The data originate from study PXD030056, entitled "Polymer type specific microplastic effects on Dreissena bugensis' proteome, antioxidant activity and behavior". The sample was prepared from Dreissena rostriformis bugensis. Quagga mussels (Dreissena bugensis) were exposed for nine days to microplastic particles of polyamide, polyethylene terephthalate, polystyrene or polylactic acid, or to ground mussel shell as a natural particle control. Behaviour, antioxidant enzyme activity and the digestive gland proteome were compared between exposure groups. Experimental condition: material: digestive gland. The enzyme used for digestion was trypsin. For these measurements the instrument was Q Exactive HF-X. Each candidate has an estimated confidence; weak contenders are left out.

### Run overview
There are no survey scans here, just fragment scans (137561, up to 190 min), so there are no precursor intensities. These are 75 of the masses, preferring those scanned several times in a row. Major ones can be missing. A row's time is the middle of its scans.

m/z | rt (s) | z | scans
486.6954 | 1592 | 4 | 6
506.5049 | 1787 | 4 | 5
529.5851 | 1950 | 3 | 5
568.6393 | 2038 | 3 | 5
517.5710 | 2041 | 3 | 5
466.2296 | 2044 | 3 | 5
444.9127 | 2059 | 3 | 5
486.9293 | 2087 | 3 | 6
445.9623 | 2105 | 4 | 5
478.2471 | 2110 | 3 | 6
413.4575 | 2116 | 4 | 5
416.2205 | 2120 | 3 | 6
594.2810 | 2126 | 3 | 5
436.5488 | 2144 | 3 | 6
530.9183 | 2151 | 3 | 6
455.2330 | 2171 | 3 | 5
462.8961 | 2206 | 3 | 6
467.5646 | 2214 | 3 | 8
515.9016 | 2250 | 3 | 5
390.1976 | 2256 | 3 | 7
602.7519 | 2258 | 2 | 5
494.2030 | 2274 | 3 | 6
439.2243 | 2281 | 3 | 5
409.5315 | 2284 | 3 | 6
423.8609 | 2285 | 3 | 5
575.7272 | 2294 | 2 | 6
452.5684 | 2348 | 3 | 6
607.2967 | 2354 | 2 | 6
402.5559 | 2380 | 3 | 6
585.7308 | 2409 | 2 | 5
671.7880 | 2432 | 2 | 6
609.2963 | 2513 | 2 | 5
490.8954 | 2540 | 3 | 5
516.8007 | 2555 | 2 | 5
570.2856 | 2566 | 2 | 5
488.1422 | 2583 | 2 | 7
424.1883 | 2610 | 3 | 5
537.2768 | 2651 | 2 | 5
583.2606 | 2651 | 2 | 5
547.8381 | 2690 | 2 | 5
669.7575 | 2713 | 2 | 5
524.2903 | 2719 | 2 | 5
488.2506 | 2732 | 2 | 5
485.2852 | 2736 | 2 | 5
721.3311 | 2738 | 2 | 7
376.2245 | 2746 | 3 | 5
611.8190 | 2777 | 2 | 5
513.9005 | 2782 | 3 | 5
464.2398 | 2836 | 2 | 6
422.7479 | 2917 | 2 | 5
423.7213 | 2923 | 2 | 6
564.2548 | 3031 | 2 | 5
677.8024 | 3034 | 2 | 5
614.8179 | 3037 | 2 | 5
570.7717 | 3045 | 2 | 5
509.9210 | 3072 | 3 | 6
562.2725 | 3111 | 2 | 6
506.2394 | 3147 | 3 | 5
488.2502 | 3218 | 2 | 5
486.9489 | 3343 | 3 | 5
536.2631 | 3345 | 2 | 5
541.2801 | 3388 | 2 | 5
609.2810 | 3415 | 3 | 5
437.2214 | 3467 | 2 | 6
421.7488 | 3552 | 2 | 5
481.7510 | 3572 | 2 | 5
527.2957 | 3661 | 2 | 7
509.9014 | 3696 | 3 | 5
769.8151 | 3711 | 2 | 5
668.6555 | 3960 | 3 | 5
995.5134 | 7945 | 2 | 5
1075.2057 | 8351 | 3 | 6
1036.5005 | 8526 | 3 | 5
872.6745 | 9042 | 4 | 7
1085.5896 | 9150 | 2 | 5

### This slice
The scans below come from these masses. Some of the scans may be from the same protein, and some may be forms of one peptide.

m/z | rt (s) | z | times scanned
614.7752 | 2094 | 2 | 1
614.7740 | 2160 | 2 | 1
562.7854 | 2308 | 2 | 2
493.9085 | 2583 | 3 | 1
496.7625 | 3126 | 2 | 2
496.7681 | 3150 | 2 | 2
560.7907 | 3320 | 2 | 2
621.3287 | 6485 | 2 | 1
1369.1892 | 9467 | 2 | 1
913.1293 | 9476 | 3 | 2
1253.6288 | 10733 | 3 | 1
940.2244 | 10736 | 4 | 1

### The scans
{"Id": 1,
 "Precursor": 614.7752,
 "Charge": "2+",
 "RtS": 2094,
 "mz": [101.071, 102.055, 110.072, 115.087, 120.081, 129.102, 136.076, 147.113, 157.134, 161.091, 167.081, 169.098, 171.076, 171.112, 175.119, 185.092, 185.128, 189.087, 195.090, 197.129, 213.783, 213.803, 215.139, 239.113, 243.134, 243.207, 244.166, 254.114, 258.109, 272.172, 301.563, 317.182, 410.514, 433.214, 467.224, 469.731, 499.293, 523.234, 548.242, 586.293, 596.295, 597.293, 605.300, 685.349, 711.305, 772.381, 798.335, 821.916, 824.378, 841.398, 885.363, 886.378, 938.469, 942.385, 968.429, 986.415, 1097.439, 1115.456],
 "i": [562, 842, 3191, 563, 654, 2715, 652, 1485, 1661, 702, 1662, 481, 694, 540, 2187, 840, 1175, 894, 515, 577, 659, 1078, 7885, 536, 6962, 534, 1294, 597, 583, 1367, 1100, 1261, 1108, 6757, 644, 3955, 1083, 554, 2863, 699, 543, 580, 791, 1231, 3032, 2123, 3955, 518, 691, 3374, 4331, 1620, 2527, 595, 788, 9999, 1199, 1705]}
Annotation: 175.119 [y1 +R]; 433.214 [y4 +GSN]; 548.242 [y5 +D]; 711.305 [y6 +Y]; 798.335 [y7 +S]; 885.363 [y8 +S]; 986.415 [y9 +T]; 1115.456 [y10 +E]; 243.134 [b2 +IE]; 1097.439 [y10-H2O]; 215.139 [a2]; 161.091 [internal TS-CO]; 171.076 [internal TS-H2O]; 189.087 [internal TS]; 102.055 [E immonium]; 136.076 [Y immonium]
Potential peptides:
1) IETSSYDGSNR	0.99
Protein: SRCR domain-containing protein (DPMN_149377, A0A9D4J126, Dreissena polymorpha)

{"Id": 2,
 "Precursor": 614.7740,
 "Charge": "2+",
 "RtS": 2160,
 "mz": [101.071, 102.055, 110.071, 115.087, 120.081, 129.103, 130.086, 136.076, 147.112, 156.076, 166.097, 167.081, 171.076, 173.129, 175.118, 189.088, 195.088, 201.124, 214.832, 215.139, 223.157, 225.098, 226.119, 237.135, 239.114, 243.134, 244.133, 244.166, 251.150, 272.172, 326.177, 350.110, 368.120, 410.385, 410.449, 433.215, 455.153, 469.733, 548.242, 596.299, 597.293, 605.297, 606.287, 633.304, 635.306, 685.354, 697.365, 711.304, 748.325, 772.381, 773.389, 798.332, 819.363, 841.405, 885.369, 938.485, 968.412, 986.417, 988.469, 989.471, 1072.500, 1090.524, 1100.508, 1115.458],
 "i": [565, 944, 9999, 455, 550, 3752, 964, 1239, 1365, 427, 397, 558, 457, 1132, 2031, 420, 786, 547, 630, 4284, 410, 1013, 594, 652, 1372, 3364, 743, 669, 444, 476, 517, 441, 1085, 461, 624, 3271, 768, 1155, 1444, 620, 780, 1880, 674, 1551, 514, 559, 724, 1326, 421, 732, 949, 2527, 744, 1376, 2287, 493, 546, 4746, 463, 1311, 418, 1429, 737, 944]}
The same precursor as scan 1. The peaks in common include that scan's y1, y4, y5, y6, y7, y8, y9 and y10.
Annotation: 175.118 [y1 +R]; 433.215 [y4 +GSN]; 548.242 [y5 +D]; 711.304 [y6 +Y]; 798.332 [y7 +S]; 885.369 [y8 +S]; 986.417 [y9 +T]; 1115.458 [y10 +E]; 243.134 [b2 +IE]; 968.412 [y9-H2O]; 215.139 [a2]; 102.055 [E immonium]; 136.076 [Y immonium]
Potential peptides:
1) IETSSYDGSNR	0.99
Protein: SRCR domain-containing protein (DPMN_149377, A0A9D4J126, Dreissena polymorpha)

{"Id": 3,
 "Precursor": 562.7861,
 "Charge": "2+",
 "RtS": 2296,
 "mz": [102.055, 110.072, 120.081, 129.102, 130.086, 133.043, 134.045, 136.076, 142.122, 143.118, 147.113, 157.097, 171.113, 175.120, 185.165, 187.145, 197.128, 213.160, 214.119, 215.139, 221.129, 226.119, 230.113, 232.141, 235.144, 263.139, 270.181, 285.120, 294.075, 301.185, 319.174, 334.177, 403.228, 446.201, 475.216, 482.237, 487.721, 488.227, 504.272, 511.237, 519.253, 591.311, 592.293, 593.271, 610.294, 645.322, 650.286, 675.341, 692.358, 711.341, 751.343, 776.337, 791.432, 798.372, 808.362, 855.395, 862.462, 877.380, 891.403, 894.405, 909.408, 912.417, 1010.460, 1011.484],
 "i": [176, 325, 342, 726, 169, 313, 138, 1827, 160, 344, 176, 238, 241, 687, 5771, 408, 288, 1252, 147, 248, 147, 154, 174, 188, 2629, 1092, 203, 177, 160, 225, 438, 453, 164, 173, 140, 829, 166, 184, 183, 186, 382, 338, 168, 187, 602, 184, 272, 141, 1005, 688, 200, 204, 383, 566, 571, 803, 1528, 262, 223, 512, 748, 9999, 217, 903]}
Annotation: 175.120 [y1 +R]; 232.141 [y2 +G]; 319.174 [y3 +S]; 482.237 [y4 +Y]; 610.294 [y5 +Q]; 711.341 [y6 +T]; 798.372 [y7 +S]; 855.395 [y8 +G]; 912.417 [y9 +G]; 1011.484 [y10 +V]; 213.160 [b2 +LV]; 270.181 [b3 +G]; 593.271 [y5-NH3]; 894.405 [y9-H2O]; 185.165 [a2]; 129.102 [internal VG-CO]; 157.097 [internal VG]; 214.119 [internal VGG]; 230.113 [internal TQ]; 136.076 [Y immonium]
Potential peptides:
1) LVGGSTQYSGR	0.99
Protein: SRCR domain-containing protein (DPMN_149377, A0A9D4J126, Dreissena polymorpha)

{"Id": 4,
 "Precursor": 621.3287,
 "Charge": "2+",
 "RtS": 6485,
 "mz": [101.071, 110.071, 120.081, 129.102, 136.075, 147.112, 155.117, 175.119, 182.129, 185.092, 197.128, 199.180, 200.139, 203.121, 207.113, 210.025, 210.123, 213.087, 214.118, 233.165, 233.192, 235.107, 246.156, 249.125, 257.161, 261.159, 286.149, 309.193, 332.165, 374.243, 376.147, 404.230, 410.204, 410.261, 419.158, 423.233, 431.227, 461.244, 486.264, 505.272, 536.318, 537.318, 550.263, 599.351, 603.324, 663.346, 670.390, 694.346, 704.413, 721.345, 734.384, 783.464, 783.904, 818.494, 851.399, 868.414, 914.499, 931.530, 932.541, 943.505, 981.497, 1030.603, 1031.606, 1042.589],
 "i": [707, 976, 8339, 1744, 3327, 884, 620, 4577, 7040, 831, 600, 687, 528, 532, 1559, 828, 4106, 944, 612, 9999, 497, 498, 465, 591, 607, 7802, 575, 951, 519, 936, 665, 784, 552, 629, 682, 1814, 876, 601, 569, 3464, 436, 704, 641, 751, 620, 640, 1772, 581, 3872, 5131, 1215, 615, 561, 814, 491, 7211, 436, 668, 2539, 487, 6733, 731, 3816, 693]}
Annotation: 175.119 [y1 +R]; 505.272 [y4 +TTQ]; 721.345 [y6 +TD]; 868.414 [y7 +F]; 981.497 [y8 +L]; 261.159 [b2 +FL]; 374.243 [b3 +L]; 286.149 [y2-NH3]; 233.165 [a2]; 249.125 [internal FT]; 101.071 [Q immonium]; 120.081 [F immonium]
Potential peptides:
1) FLLFTDTTQR	0.90
Protein: SRCR domain-containing protein (DPMN_149377, A0A9D4J126, Dreissena polymorpha)

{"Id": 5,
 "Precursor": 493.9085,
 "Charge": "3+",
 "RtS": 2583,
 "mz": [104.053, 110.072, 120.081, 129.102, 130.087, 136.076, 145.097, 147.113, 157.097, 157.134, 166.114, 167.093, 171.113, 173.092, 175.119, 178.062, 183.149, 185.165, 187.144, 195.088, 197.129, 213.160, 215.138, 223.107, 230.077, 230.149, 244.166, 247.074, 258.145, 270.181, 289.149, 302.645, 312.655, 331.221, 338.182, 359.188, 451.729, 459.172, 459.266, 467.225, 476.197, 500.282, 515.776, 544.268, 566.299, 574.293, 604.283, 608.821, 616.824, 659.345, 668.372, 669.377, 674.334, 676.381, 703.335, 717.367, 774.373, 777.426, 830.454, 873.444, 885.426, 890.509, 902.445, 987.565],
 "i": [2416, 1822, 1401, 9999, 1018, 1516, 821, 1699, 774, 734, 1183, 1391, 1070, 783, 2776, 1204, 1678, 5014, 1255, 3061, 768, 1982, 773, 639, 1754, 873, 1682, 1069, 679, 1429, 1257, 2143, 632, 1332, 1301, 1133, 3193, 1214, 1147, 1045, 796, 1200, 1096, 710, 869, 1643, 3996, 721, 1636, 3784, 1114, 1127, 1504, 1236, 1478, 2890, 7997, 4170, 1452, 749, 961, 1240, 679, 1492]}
Annotation: none
Potential peptides: none found
Some peaks fit a peptide that may have been co-isolated: LVAEDVQGR, 2+, precursor 493.77. Ions: 175.119 [y1]; 213.160 [b2]; 459.266 [y4]; 574.293 [y5]; 703.335 [y6]; 774.373 [y7]; 873.444 [y8]

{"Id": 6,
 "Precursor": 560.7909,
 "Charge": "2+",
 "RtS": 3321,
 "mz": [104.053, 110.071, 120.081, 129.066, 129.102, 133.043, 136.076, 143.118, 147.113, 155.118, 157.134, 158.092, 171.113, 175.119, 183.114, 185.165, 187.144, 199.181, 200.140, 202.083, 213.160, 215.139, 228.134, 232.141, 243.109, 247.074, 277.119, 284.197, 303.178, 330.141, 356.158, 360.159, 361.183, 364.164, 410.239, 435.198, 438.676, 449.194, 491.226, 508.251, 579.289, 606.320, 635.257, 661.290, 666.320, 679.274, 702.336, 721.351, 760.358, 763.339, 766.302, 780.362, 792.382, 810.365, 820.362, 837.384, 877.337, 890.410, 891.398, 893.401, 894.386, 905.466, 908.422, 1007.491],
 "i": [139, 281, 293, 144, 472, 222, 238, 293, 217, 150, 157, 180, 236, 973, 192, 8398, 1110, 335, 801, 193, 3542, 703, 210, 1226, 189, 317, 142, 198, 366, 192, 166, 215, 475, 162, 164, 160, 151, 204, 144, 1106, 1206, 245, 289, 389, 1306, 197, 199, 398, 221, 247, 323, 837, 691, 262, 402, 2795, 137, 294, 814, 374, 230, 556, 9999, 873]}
Annotation: 175.119 [y1 +R]; 232.141 [y2 +G]; 361.183 [y3 +E]; 508.251 [y4 +F]; 579.289 [y5 +A]; 666.320 [y6 +S]; 780.362 [y7 +N]; 837.384 [y8 +G]; 908.422 [y9 +A]; 1007.491 [y10 +V]; 213.160 [b2 +LV]; 284.197 [b3 +A]; 158.092 [y1-NH3]; 491.226 [y4-NH3]; 763.339 [y7-NH3]; 820.362 [y8-NH3]; 890.410 [y9-H2O]; 891.398 [y9-NH3]; 185.165 [a2]; 129.066 [internal AG]; 143.118 [internal VA-CO]; 171.113 [internal VA]; 202.083 [internal NS]; 228.134 [internal VAG]; 243.109 [internal AGN]; 277.119 [internal FE]; 330.141 [internal AGNS]; 120.081 [F immonium]
Potential peptides:
1) LVAGNSAFEGR	0.99
Protein: SRCR domain-containing protein (DPMN_149377, A0A9D4J126, Dreissena polymorpha)

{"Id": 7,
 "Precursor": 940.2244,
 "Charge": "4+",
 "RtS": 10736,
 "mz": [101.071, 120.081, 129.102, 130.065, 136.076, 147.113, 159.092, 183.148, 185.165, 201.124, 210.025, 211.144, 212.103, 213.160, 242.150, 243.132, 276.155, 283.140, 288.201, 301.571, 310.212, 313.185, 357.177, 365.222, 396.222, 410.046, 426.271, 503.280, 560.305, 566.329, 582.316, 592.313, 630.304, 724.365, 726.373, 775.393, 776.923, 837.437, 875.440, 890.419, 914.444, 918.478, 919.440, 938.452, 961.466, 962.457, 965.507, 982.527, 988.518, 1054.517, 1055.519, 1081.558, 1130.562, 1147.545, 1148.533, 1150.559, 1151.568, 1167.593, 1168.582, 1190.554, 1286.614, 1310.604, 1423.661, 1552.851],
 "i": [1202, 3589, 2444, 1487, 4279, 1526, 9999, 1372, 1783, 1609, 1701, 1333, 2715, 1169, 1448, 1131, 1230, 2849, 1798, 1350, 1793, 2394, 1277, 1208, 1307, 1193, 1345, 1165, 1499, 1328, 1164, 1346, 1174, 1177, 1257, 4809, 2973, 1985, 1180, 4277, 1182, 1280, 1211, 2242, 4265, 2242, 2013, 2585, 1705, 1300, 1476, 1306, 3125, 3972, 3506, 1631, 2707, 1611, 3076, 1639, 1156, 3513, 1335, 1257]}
Annotation: 147.113 [y1 +K]; 276.155 [y2 +E]; 503.280 [y4 +NI]; 560.305 [y5 +G]; 775.393 [y8 +GGT]; 890.419 [y9 +D]; 961.466 [y10 +A]; 1147.545 [y11 +W]; 1310.604 [y12 +Y]; 1423.661 [y13 +I]; 313.185 [b3 +QAI]; 426.271 [b4 +I]; 982.527 [b9]; 129.102 [y1-H2O]; 724.365 [b7-NH3]; 837.437 [b8-NH3]; 965.507 [b9-NH3]; 1151.568 [b10-NH3]; 101.071 [a1]; 212.103 [internal PN]; 242.150 [internal LQ]; 243.132 [internal IE]; 283.140 [internal PNA]; 357.177 [internal NIE]; 396.222 [internal PNAI]; 566.329 [internal PNAIAV]; 136.076 [Y immonium]; 159.092 [W immonium]
Potential peptides:
1) QAIINSNLQWPNAIAVDTTGNIIYWADGGTGNIEK	0.90
Protein: SRCR domain-containing protein (DPMN_149377, A0A9D4J126, Dreissena polymorpha)

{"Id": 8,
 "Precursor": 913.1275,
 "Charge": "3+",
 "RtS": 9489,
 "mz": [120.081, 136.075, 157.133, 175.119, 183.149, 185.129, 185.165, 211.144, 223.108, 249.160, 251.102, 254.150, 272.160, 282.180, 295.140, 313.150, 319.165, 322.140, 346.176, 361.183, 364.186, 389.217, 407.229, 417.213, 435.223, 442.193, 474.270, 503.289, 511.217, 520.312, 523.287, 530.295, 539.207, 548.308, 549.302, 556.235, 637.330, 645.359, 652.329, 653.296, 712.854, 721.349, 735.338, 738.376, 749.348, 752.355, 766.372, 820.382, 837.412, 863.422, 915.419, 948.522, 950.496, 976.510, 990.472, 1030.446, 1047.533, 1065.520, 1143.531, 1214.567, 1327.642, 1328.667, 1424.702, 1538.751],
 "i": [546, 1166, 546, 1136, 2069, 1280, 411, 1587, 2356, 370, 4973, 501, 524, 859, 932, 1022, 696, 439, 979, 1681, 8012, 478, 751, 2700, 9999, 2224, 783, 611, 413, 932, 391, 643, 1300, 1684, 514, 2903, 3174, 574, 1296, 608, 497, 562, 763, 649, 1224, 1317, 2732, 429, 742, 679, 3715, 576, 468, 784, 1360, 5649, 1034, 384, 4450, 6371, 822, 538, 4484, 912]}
Annotation: 175.119 [y1 +R]; 361.183 [y3 +GE]; 474.270 [y4 +I]; 637.330 [y5 +Y]; 319.165 [y5++]; 752.355 [y6 +D]; 915.419 [y7 +Y]; 1030.446 [y8 +D]; 1143.531 [y9 +I]; 1214.567 [y10 +A]; 1327.642 [y11 +I]; 1424.702 [y12 +P]; 712.854 [y12++]; 1538.751 [y13 +N]; 990.472 [y17++]; 251.102 [b2 +SY]; 364.186 [b3 +I]; 435.223 [b4 +A]; 548.308 [b5 +I]; 645.359 [b6 +P]; 346.176 [b3-H2O]; 417.213 [b4-H2O]; 530.295 [b5-H2O]; 223.108 [a2]; 407.229 [a4]; 520.312 [a5]; 157.133 [internal IA-CO]; 183.149 [internal IP-CO]; 185.129 [internal IA]; 211.144 [internal IP]; 282.180 [internal AIP]; 295.140 [internal PSQ-H2O]; 313.150 [internal PSQ]; 442.193 [internal PSQE]; 523.287 [internal PLPSQ]; 556.235 [internal PSQEN]; 652.329 [internal PLPSQE]; 136.075 [Y immonium]
Potential peptides:
1) SYIAIPLPSQENPIAIDYDYIGER	0.99
Protein: SRCR domain-containing protein (DPMN_149377, A0A9D4J126, Dreissena polymorpha)

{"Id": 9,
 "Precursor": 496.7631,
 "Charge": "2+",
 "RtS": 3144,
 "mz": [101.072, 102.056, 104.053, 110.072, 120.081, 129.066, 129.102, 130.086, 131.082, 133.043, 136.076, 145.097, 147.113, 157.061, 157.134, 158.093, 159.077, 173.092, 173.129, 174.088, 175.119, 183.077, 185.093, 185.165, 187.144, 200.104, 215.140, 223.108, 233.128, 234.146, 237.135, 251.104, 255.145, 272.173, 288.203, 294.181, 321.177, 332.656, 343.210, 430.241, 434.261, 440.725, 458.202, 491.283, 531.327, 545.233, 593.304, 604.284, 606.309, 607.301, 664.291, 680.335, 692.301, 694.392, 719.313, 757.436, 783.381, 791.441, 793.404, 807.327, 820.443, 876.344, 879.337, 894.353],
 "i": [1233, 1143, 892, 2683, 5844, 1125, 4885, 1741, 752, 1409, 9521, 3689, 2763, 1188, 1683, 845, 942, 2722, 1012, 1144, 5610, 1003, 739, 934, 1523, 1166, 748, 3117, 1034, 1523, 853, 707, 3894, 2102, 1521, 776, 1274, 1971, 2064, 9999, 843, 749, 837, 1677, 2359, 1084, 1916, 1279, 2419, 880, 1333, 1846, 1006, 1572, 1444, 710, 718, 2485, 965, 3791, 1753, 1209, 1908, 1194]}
Annotation: 147.113 [y1 +K]; 234.146 [y2 +S]; 321.177 [y3 +S]; 434.261 [y4 +L]; 491.283 [y5 +G]; 606.309 [y6 +D]; 820.443 [y8 +TL]; 173.092 [b2 +TA]; 129.102 [y1-H2O]; 130.086 [y1-NH3]; 145.097 [a2]
Potential peptides:
1) TATLDGLSSK	0.90
Protein: SRCR domain-containing protein (DPMN_149377, A0A9D4J126, Dreissena polymorpha)

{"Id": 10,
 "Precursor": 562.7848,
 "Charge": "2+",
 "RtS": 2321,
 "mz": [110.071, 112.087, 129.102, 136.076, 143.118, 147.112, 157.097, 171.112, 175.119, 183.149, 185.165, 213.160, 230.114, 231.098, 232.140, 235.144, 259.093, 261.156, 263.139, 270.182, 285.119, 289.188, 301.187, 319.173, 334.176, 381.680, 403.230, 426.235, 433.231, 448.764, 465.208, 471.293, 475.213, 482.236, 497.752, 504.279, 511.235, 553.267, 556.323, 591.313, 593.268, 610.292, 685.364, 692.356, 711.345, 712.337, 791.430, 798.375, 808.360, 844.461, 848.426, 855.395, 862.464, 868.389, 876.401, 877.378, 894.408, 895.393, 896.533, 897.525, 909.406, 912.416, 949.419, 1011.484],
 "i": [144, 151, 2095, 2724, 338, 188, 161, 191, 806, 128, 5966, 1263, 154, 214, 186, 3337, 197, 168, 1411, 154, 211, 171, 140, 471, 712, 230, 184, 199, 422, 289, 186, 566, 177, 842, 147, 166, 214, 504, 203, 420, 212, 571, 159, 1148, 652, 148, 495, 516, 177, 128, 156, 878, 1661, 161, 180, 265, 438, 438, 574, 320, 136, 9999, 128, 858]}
The same precursor as scan 3 and at about the same time. Recurring here: that scan's y3, y4, y5, y6, y7, y8, y9 and y10.
Annotation: 175.119 [y1 +R]; 232.140 [y2 +G]; 319.173 [y3 +S]; 482.236 [y4 +Y]; 610.292 [y5 +Q]; 711.345 [y6 +T]; 798.375 [y7 +S]; 855.395 [y8 +G]; 912.416 [y9 +G]; 1011.484 [y10 +V]; 213.160 [b2 +LV]; 270.182 [b3 +G]; 465.208 [y4-NH3]; 593.268 [y5-NH3]; 894.408 [y9-H2O]; 895.393 [y9-NH3]; 876.401 [b9-NH3]; 185.165 [a2]; 129.102 [internal VG-CO]; 157.097 [internal VG]; 230.114 [internal TQ]; 112.087 [R-NH3 immonium]; 136.076 [Y immonium]
Potential peptides:
1) LVGGSTQYSGR	0.90
Protein: SRCR domain-containing protein (DPMN_149377, A0A9D4J126, Dreissena polymorpha)

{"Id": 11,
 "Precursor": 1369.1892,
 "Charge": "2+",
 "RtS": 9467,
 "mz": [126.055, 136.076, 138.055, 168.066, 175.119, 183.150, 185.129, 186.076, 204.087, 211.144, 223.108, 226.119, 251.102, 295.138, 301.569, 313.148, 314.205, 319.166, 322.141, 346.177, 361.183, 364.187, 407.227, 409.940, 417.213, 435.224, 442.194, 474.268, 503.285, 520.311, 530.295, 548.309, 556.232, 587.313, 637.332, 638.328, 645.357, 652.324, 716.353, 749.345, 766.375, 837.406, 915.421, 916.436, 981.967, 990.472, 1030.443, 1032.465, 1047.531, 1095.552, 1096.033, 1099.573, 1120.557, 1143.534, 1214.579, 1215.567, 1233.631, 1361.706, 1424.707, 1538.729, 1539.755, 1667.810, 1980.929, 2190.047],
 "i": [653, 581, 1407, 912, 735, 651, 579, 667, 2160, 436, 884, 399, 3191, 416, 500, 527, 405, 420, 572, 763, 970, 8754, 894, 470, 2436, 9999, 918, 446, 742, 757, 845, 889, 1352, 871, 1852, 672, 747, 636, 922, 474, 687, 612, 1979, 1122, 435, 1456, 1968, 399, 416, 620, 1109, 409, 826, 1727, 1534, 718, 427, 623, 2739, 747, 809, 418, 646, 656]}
The same neutral mass as scan 8, in a different charge state and at about the same time. Recurring here: that scan's y4, y5, y7, y8, y9, y10, y12 and y17++.
Annotation: 175.119 [y1 +R]; 361.183 [y3 +GE]; 474.268 [y4 +I]; 637.332 [y5 +Y]; 915.421 [y7 +YD]; 1030.443 [y8 +D]; 1143.534 [y9 +I]; 1214.579 [y10 +A]; 1424.707 [y12 +PI]; 1667.810 [y14 +EN]; 990.472 [y17++ +PSQ]; 1095.552 [y19++ +PL]; 251.102 [b2 +SY]; 364.187 [b3 +I]; 435.224 [b4 +A]; 548.309 [b5 +I]; 645.357 [b6 +P]; 981.967 [y17-NH3++]; 346.177 [b3-H2O]; 417.213 [b4-H2O]; 530.295 [b5-H2O]; 223.108 [a2]; 407.227 [a4]; 520.311 [a5]; 183.150 [internal IP-CO]; 185.129 [internal IA]; 211.144 [internal IP]; 442.194 [internal PSQE]; 136.076 [Y immonium]
Potential peptides:
1) SYIAIPLPSQENPIAIDYDYIGER	0.99
Protein: SRCR domain-containing protein (DPMN_149377, A0A9D4J126, Dreissena polymorpha)

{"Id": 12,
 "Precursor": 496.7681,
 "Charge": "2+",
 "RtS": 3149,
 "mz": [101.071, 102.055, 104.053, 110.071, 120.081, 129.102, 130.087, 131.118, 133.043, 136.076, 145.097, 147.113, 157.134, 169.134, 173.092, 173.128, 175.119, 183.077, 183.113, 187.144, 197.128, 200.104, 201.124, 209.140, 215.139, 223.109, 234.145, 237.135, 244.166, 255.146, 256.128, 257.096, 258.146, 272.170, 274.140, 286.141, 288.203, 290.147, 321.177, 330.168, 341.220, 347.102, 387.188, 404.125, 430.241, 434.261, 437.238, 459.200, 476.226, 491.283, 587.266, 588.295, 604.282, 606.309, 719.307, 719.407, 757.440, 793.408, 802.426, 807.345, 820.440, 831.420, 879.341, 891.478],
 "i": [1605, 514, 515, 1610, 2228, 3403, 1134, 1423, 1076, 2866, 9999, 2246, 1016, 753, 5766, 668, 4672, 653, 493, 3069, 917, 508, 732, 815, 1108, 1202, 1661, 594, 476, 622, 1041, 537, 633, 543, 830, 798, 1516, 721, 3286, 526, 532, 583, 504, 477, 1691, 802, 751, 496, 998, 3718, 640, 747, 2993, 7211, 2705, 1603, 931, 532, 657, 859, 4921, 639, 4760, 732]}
Same precursor as scan 9 and at about the same time. Shared peaks include scan 9's b2, y1, y2, y3, y4, y5, y6 and y8.
Annotation: 147.113 [y1 +K]; 234.145 [y2 +S]; 321.177 [y3 +S]; 434.261 [y4 +L]; 491.283 [y5 +G]; 606.309 [y6 +D]; 820.440 [y8 +TL]; 891.478 [y9 +A]; 173.092 [b2 +TA]; 274.140 [b3 +T]; 129.102 [y1-H2O]; 130.087 [y1-NH3]; 588.295 [y6-H2O]; 802.426 [y8-H2O]; 437.238 [y9-H2O++]; 256.128 [b3-H2O]; 145.097 [a2]; 173.128 [internal LS-CO]; 183.113 [internal LS-H2O]; 187.144 [internal TL-CO]; 197.128 [internal TL-H2O]; 201.124 [internal LS]; 215.139 [internal TL]; 258.146 [internal GLS]; 286.141 [internal LDG]; 330.168 [internal TLD]; 387.188 [internal TLDG]
Potential peptides:
1) TATLDGLSSK	0.99
Protein: SRCR domain-containing protein (DPMN_149377, A0A9D4J126, Dreissena polymorpha)

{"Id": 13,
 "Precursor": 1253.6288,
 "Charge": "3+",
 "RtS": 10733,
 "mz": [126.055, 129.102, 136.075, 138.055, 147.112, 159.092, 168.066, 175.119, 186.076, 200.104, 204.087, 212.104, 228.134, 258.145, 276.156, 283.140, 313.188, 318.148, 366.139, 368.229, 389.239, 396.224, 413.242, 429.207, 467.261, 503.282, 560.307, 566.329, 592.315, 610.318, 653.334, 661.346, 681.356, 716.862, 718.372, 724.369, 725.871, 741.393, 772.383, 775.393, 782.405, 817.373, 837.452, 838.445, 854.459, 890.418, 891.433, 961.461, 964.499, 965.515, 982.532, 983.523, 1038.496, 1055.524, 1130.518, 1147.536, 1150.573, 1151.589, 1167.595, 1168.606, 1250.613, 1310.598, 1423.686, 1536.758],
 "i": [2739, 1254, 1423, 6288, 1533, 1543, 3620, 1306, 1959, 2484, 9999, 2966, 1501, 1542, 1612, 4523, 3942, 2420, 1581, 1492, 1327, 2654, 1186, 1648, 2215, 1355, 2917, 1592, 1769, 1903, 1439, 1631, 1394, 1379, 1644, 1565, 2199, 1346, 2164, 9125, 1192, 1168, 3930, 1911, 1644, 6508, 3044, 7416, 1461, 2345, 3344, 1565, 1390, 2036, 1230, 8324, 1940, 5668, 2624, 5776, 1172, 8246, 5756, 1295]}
Annotation: 147.112 [y1 +K]; 276.156 [y2 +E]; 389.239 [y3 +I]; 503.282 [y4 +N]; 560.307 [y5 +G]; 661.346 [y6 +T]; 718.372 [y7 +G]; 775.393 [y8 +G]; 890.418 [y9 +D]; 961.461 [y10 +A]; 1147.536 [y11 +W]; 1310.598 [y12 +Y]; 1423.686 [y13 +I]; 1536.758 [y14 +I]; 200.104 [b2 +QA]; 313.188 [b3 +I]; 741.393 [b7]; 854.459 [b8 +L]; 982.532 [b9 +Q]; 1168.606 [b10 +W]; 129.102 [y1-H2O]; 258.145 [y2-H2O]; 1130.518 [y11-NH3]; 610.318 [b6-NH3]; 724.369 [b7-NH3]; 837.452 [b8-NH3]; 965.515 [b9-NH3]; 1151.589 [b10-NH3]; 212.104 [internal PN]; 228.134 [internal IN]; 283.140 [internal PNA]; 396.224 [internal PNAI]; 429.207 [internal INSN]; 467.261 [internal PNAIA]; 566.329 [internal PNAIAV]; 136.075 [Y immonium]; 159.092 [W immonium]
Potential peptides:
1) QAIINSNLQWPNAIAVDTTGNIIYWADGGTGNIEK picked at isotope +1	0.70
2) QAIINSNLQWPNAIAVDTTGN(deam)IIYWADGGTGNIEK	0.25
The extra dalton could be deamidation or an isotope peak.
Protein: SRCR domain-containing protein (DPMN_149377, A0A9D4J126, Dreissena polymorpha)

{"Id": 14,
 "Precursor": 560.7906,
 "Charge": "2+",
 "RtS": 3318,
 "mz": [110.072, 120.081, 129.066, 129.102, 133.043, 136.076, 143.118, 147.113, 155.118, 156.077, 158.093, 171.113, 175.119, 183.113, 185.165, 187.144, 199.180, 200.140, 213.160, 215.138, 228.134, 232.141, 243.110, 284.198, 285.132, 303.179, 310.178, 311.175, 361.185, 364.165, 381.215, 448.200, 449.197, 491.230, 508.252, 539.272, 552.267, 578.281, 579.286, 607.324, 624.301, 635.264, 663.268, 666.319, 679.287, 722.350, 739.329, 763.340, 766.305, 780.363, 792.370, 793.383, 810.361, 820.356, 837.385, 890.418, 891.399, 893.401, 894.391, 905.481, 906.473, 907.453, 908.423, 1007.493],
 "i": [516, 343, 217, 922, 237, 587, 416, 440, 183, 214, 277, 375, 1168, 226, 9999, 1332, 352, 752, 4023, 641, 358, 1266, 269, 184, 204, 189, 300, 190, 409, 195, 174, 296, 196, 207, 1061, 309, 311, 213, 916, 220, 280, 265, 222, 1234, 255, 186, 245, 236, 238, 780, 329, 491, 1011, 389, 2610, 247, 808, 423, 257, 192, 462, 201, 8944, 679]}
The same precursor as scan 6 and at about the same time. Recurring here: that scan's y3, y4, y5, y6, y7, y8, y9 and y10.
Annotation: 175.119 [y1 +R]; 232.141 [y2 +G]; 361.185 [y3 +E]; 508.252 [y4 +F]; 579.286 [y5 +A]; 666.319 [y6 +S]; 780.363 [y7 +N]; 837.385 [y8 +G]; 908.423 [y9 +A]; 1007.493 [y10 +V]; 213.160 [b2 +LV]; 284.198 [b3 +A]; 158.093 [y1-NH3]; 491.230 [y4-NH3]; 763.340 [y7-NH3]; 820.356 [y8-NH3]; 890.418 [y9-H2O]; 891.399 [y9-NH3]; 185.165 [a2]; 129.066 [internal AG]; 143.118 [internal VA-CO]; 171.113 [internal VA]; 228.134 [internal VAG]; 243.110 [internal AGN]; 120.081 [F immonium]
Potential peptides:
1) LVAGNSAFEGR	0.99
Protein: SRCR domain-containing protein (DPMN_149377, A0A9D4J126, Dreissena polymorpha)

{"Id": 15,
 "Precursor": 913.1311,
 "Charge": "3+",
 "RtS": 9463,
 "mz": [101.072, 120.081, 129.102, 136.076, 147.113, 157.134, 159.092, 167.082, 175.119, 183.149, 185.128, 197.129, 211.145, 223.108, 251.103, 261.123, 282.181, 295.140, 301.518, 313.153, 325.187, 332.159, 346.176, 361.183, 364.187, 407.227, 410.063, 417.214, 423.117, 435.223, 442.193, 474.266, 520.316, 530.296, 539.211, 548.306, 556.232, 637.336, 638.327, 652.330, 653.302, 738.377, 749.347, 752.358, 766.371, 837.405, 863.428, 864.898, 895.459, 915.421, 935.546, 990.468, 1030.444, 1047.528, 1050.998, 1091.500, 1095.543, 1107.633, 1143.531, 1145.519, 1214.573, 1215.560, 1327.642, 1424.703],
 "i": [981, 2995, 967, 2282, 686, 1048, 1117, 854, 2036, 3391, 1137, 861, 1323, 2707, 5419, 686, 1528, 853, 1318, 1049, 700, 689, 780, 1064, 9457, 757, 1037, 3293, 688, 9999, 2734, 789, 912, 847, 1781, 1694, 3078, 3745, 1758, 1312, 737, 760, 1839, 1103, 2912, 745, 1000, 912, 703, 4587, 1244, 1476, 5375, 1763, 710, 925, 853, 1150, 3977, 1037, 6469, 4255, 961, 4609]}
Same neutral mass as scan 11, in a different charge state and at about the same time. The peaks in common include scan 11's y5, y7, y8, y9, y10, y12, y17++ and y19++.
Annotation: 175.119 [y1 +R]; 361.183 [y3 +GE]; 474.266 [y4 +I]; 637.336 [y5 +Y]; 752.358 [y6 +D]; 915.421 [y7 +Y]; 1030.444 [y8 +D]; 1143.531 [y9 +I]; 1214.573 [y10 +A]; 1327.642 [y11 +I]; 1424.703 [y12 +P]; 990.468 [y17++]; 1095.543 [y19++ +PL]; 251.103 [b2 +SY]; 364.187 [b3 +I]; 435.223 [b4 +A]; 548.306 [b5 +I]; 346.176 [b3-H2O]; 417.214 [b4-H2O]; 530.296 [b5-H2O]; 223.108 [a2]; 407.227 [a4]; 520.316 [a5]; 157.134 [internal IA-CO]; 183.149 [internal IP-CO]; 185.128 [internal IA]; 211.145 [internal IP]; 282.181 [internal AIP]; 295.140 [internal PSQ-H2O]; 313.153 [internal PSQ]; 325.187 [internal NPI]; 442.193 [internal PSQE]; 556.232 [internal PSQEN]; 652.330 [internal PLPSQE]; 101.072 [Q immonium]; 136.076 [Y immonium]
Potential peptides:
1) SYIAIPLPSQENPIAIDYDYIGER	0.99
Protein: SRCR domain-containing protein (DPMN_149377, A0A9D4J126, Dreissena polymorpha)

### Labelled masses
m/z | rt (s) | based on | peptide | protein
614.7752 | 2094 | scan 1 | IETSSYDGSNR | SRCR domain-containing protein (A0A9D4J126)
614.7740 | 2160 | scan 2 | IETSSYDGSNR | SRCR domain-containing protein (A0A9D4J126)
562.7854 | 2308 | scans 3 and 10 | LVGGSTQYSGR | SRCR domain-containing protein (A0A9D4J126)
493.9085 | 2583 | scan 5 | unlabelled | -
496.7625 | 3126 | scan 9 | TATLDGLSSK | SRCR domain-containing protein (A0A9D4J126)
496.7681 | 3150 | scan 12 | TATLDGLSSK | SRCR domain-containing protein (A0A9D4J126)
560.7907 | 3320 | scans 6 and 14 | LVAGNSAFEGR | SRCR domain-containing protein (A0A9D4J126)
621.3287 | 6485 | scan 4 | FLLFTDTTQR | SRCR domain-containing protein (A0A9D4J126)
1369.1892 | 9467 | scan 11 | SYIAIPLPSQENPIAIDYDYIGER | SRCR domain-containing protein (A0A9D4J126)
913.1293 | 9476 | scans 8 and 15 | SYIAIPLPSQENPIAIDYDYIGER | SRCR domain-containing protein (A0A9D4J126)
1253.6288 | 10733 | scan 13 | QAIINSNLQWPNAIAVDTTGNIIYWADGGTGNIEK picked at isotope +1 (uncertain) | SRCR domain-containing protein (A0A9D4J126)
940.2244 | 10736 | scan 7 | QAIINSNLQWPNAIAVDTTGNIIYWADGGTGNIEK | SRCR domain-containing protein (A0A9D4J126)

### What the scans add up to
- Scans 1, 2, 3, 4, 6, 7, 8, 9, 10, 11, 12, 13, 14 and 15: 7 peptides of SRCR domain-containing protein (DPMN_149377, A0A9D4J126, Dreissena polymorpha). These scans cover residues 1392-1402, 1519-1529, 1626-1635, 1646-1669, 1682-1691 and 1768-1813 of its 1909 residues.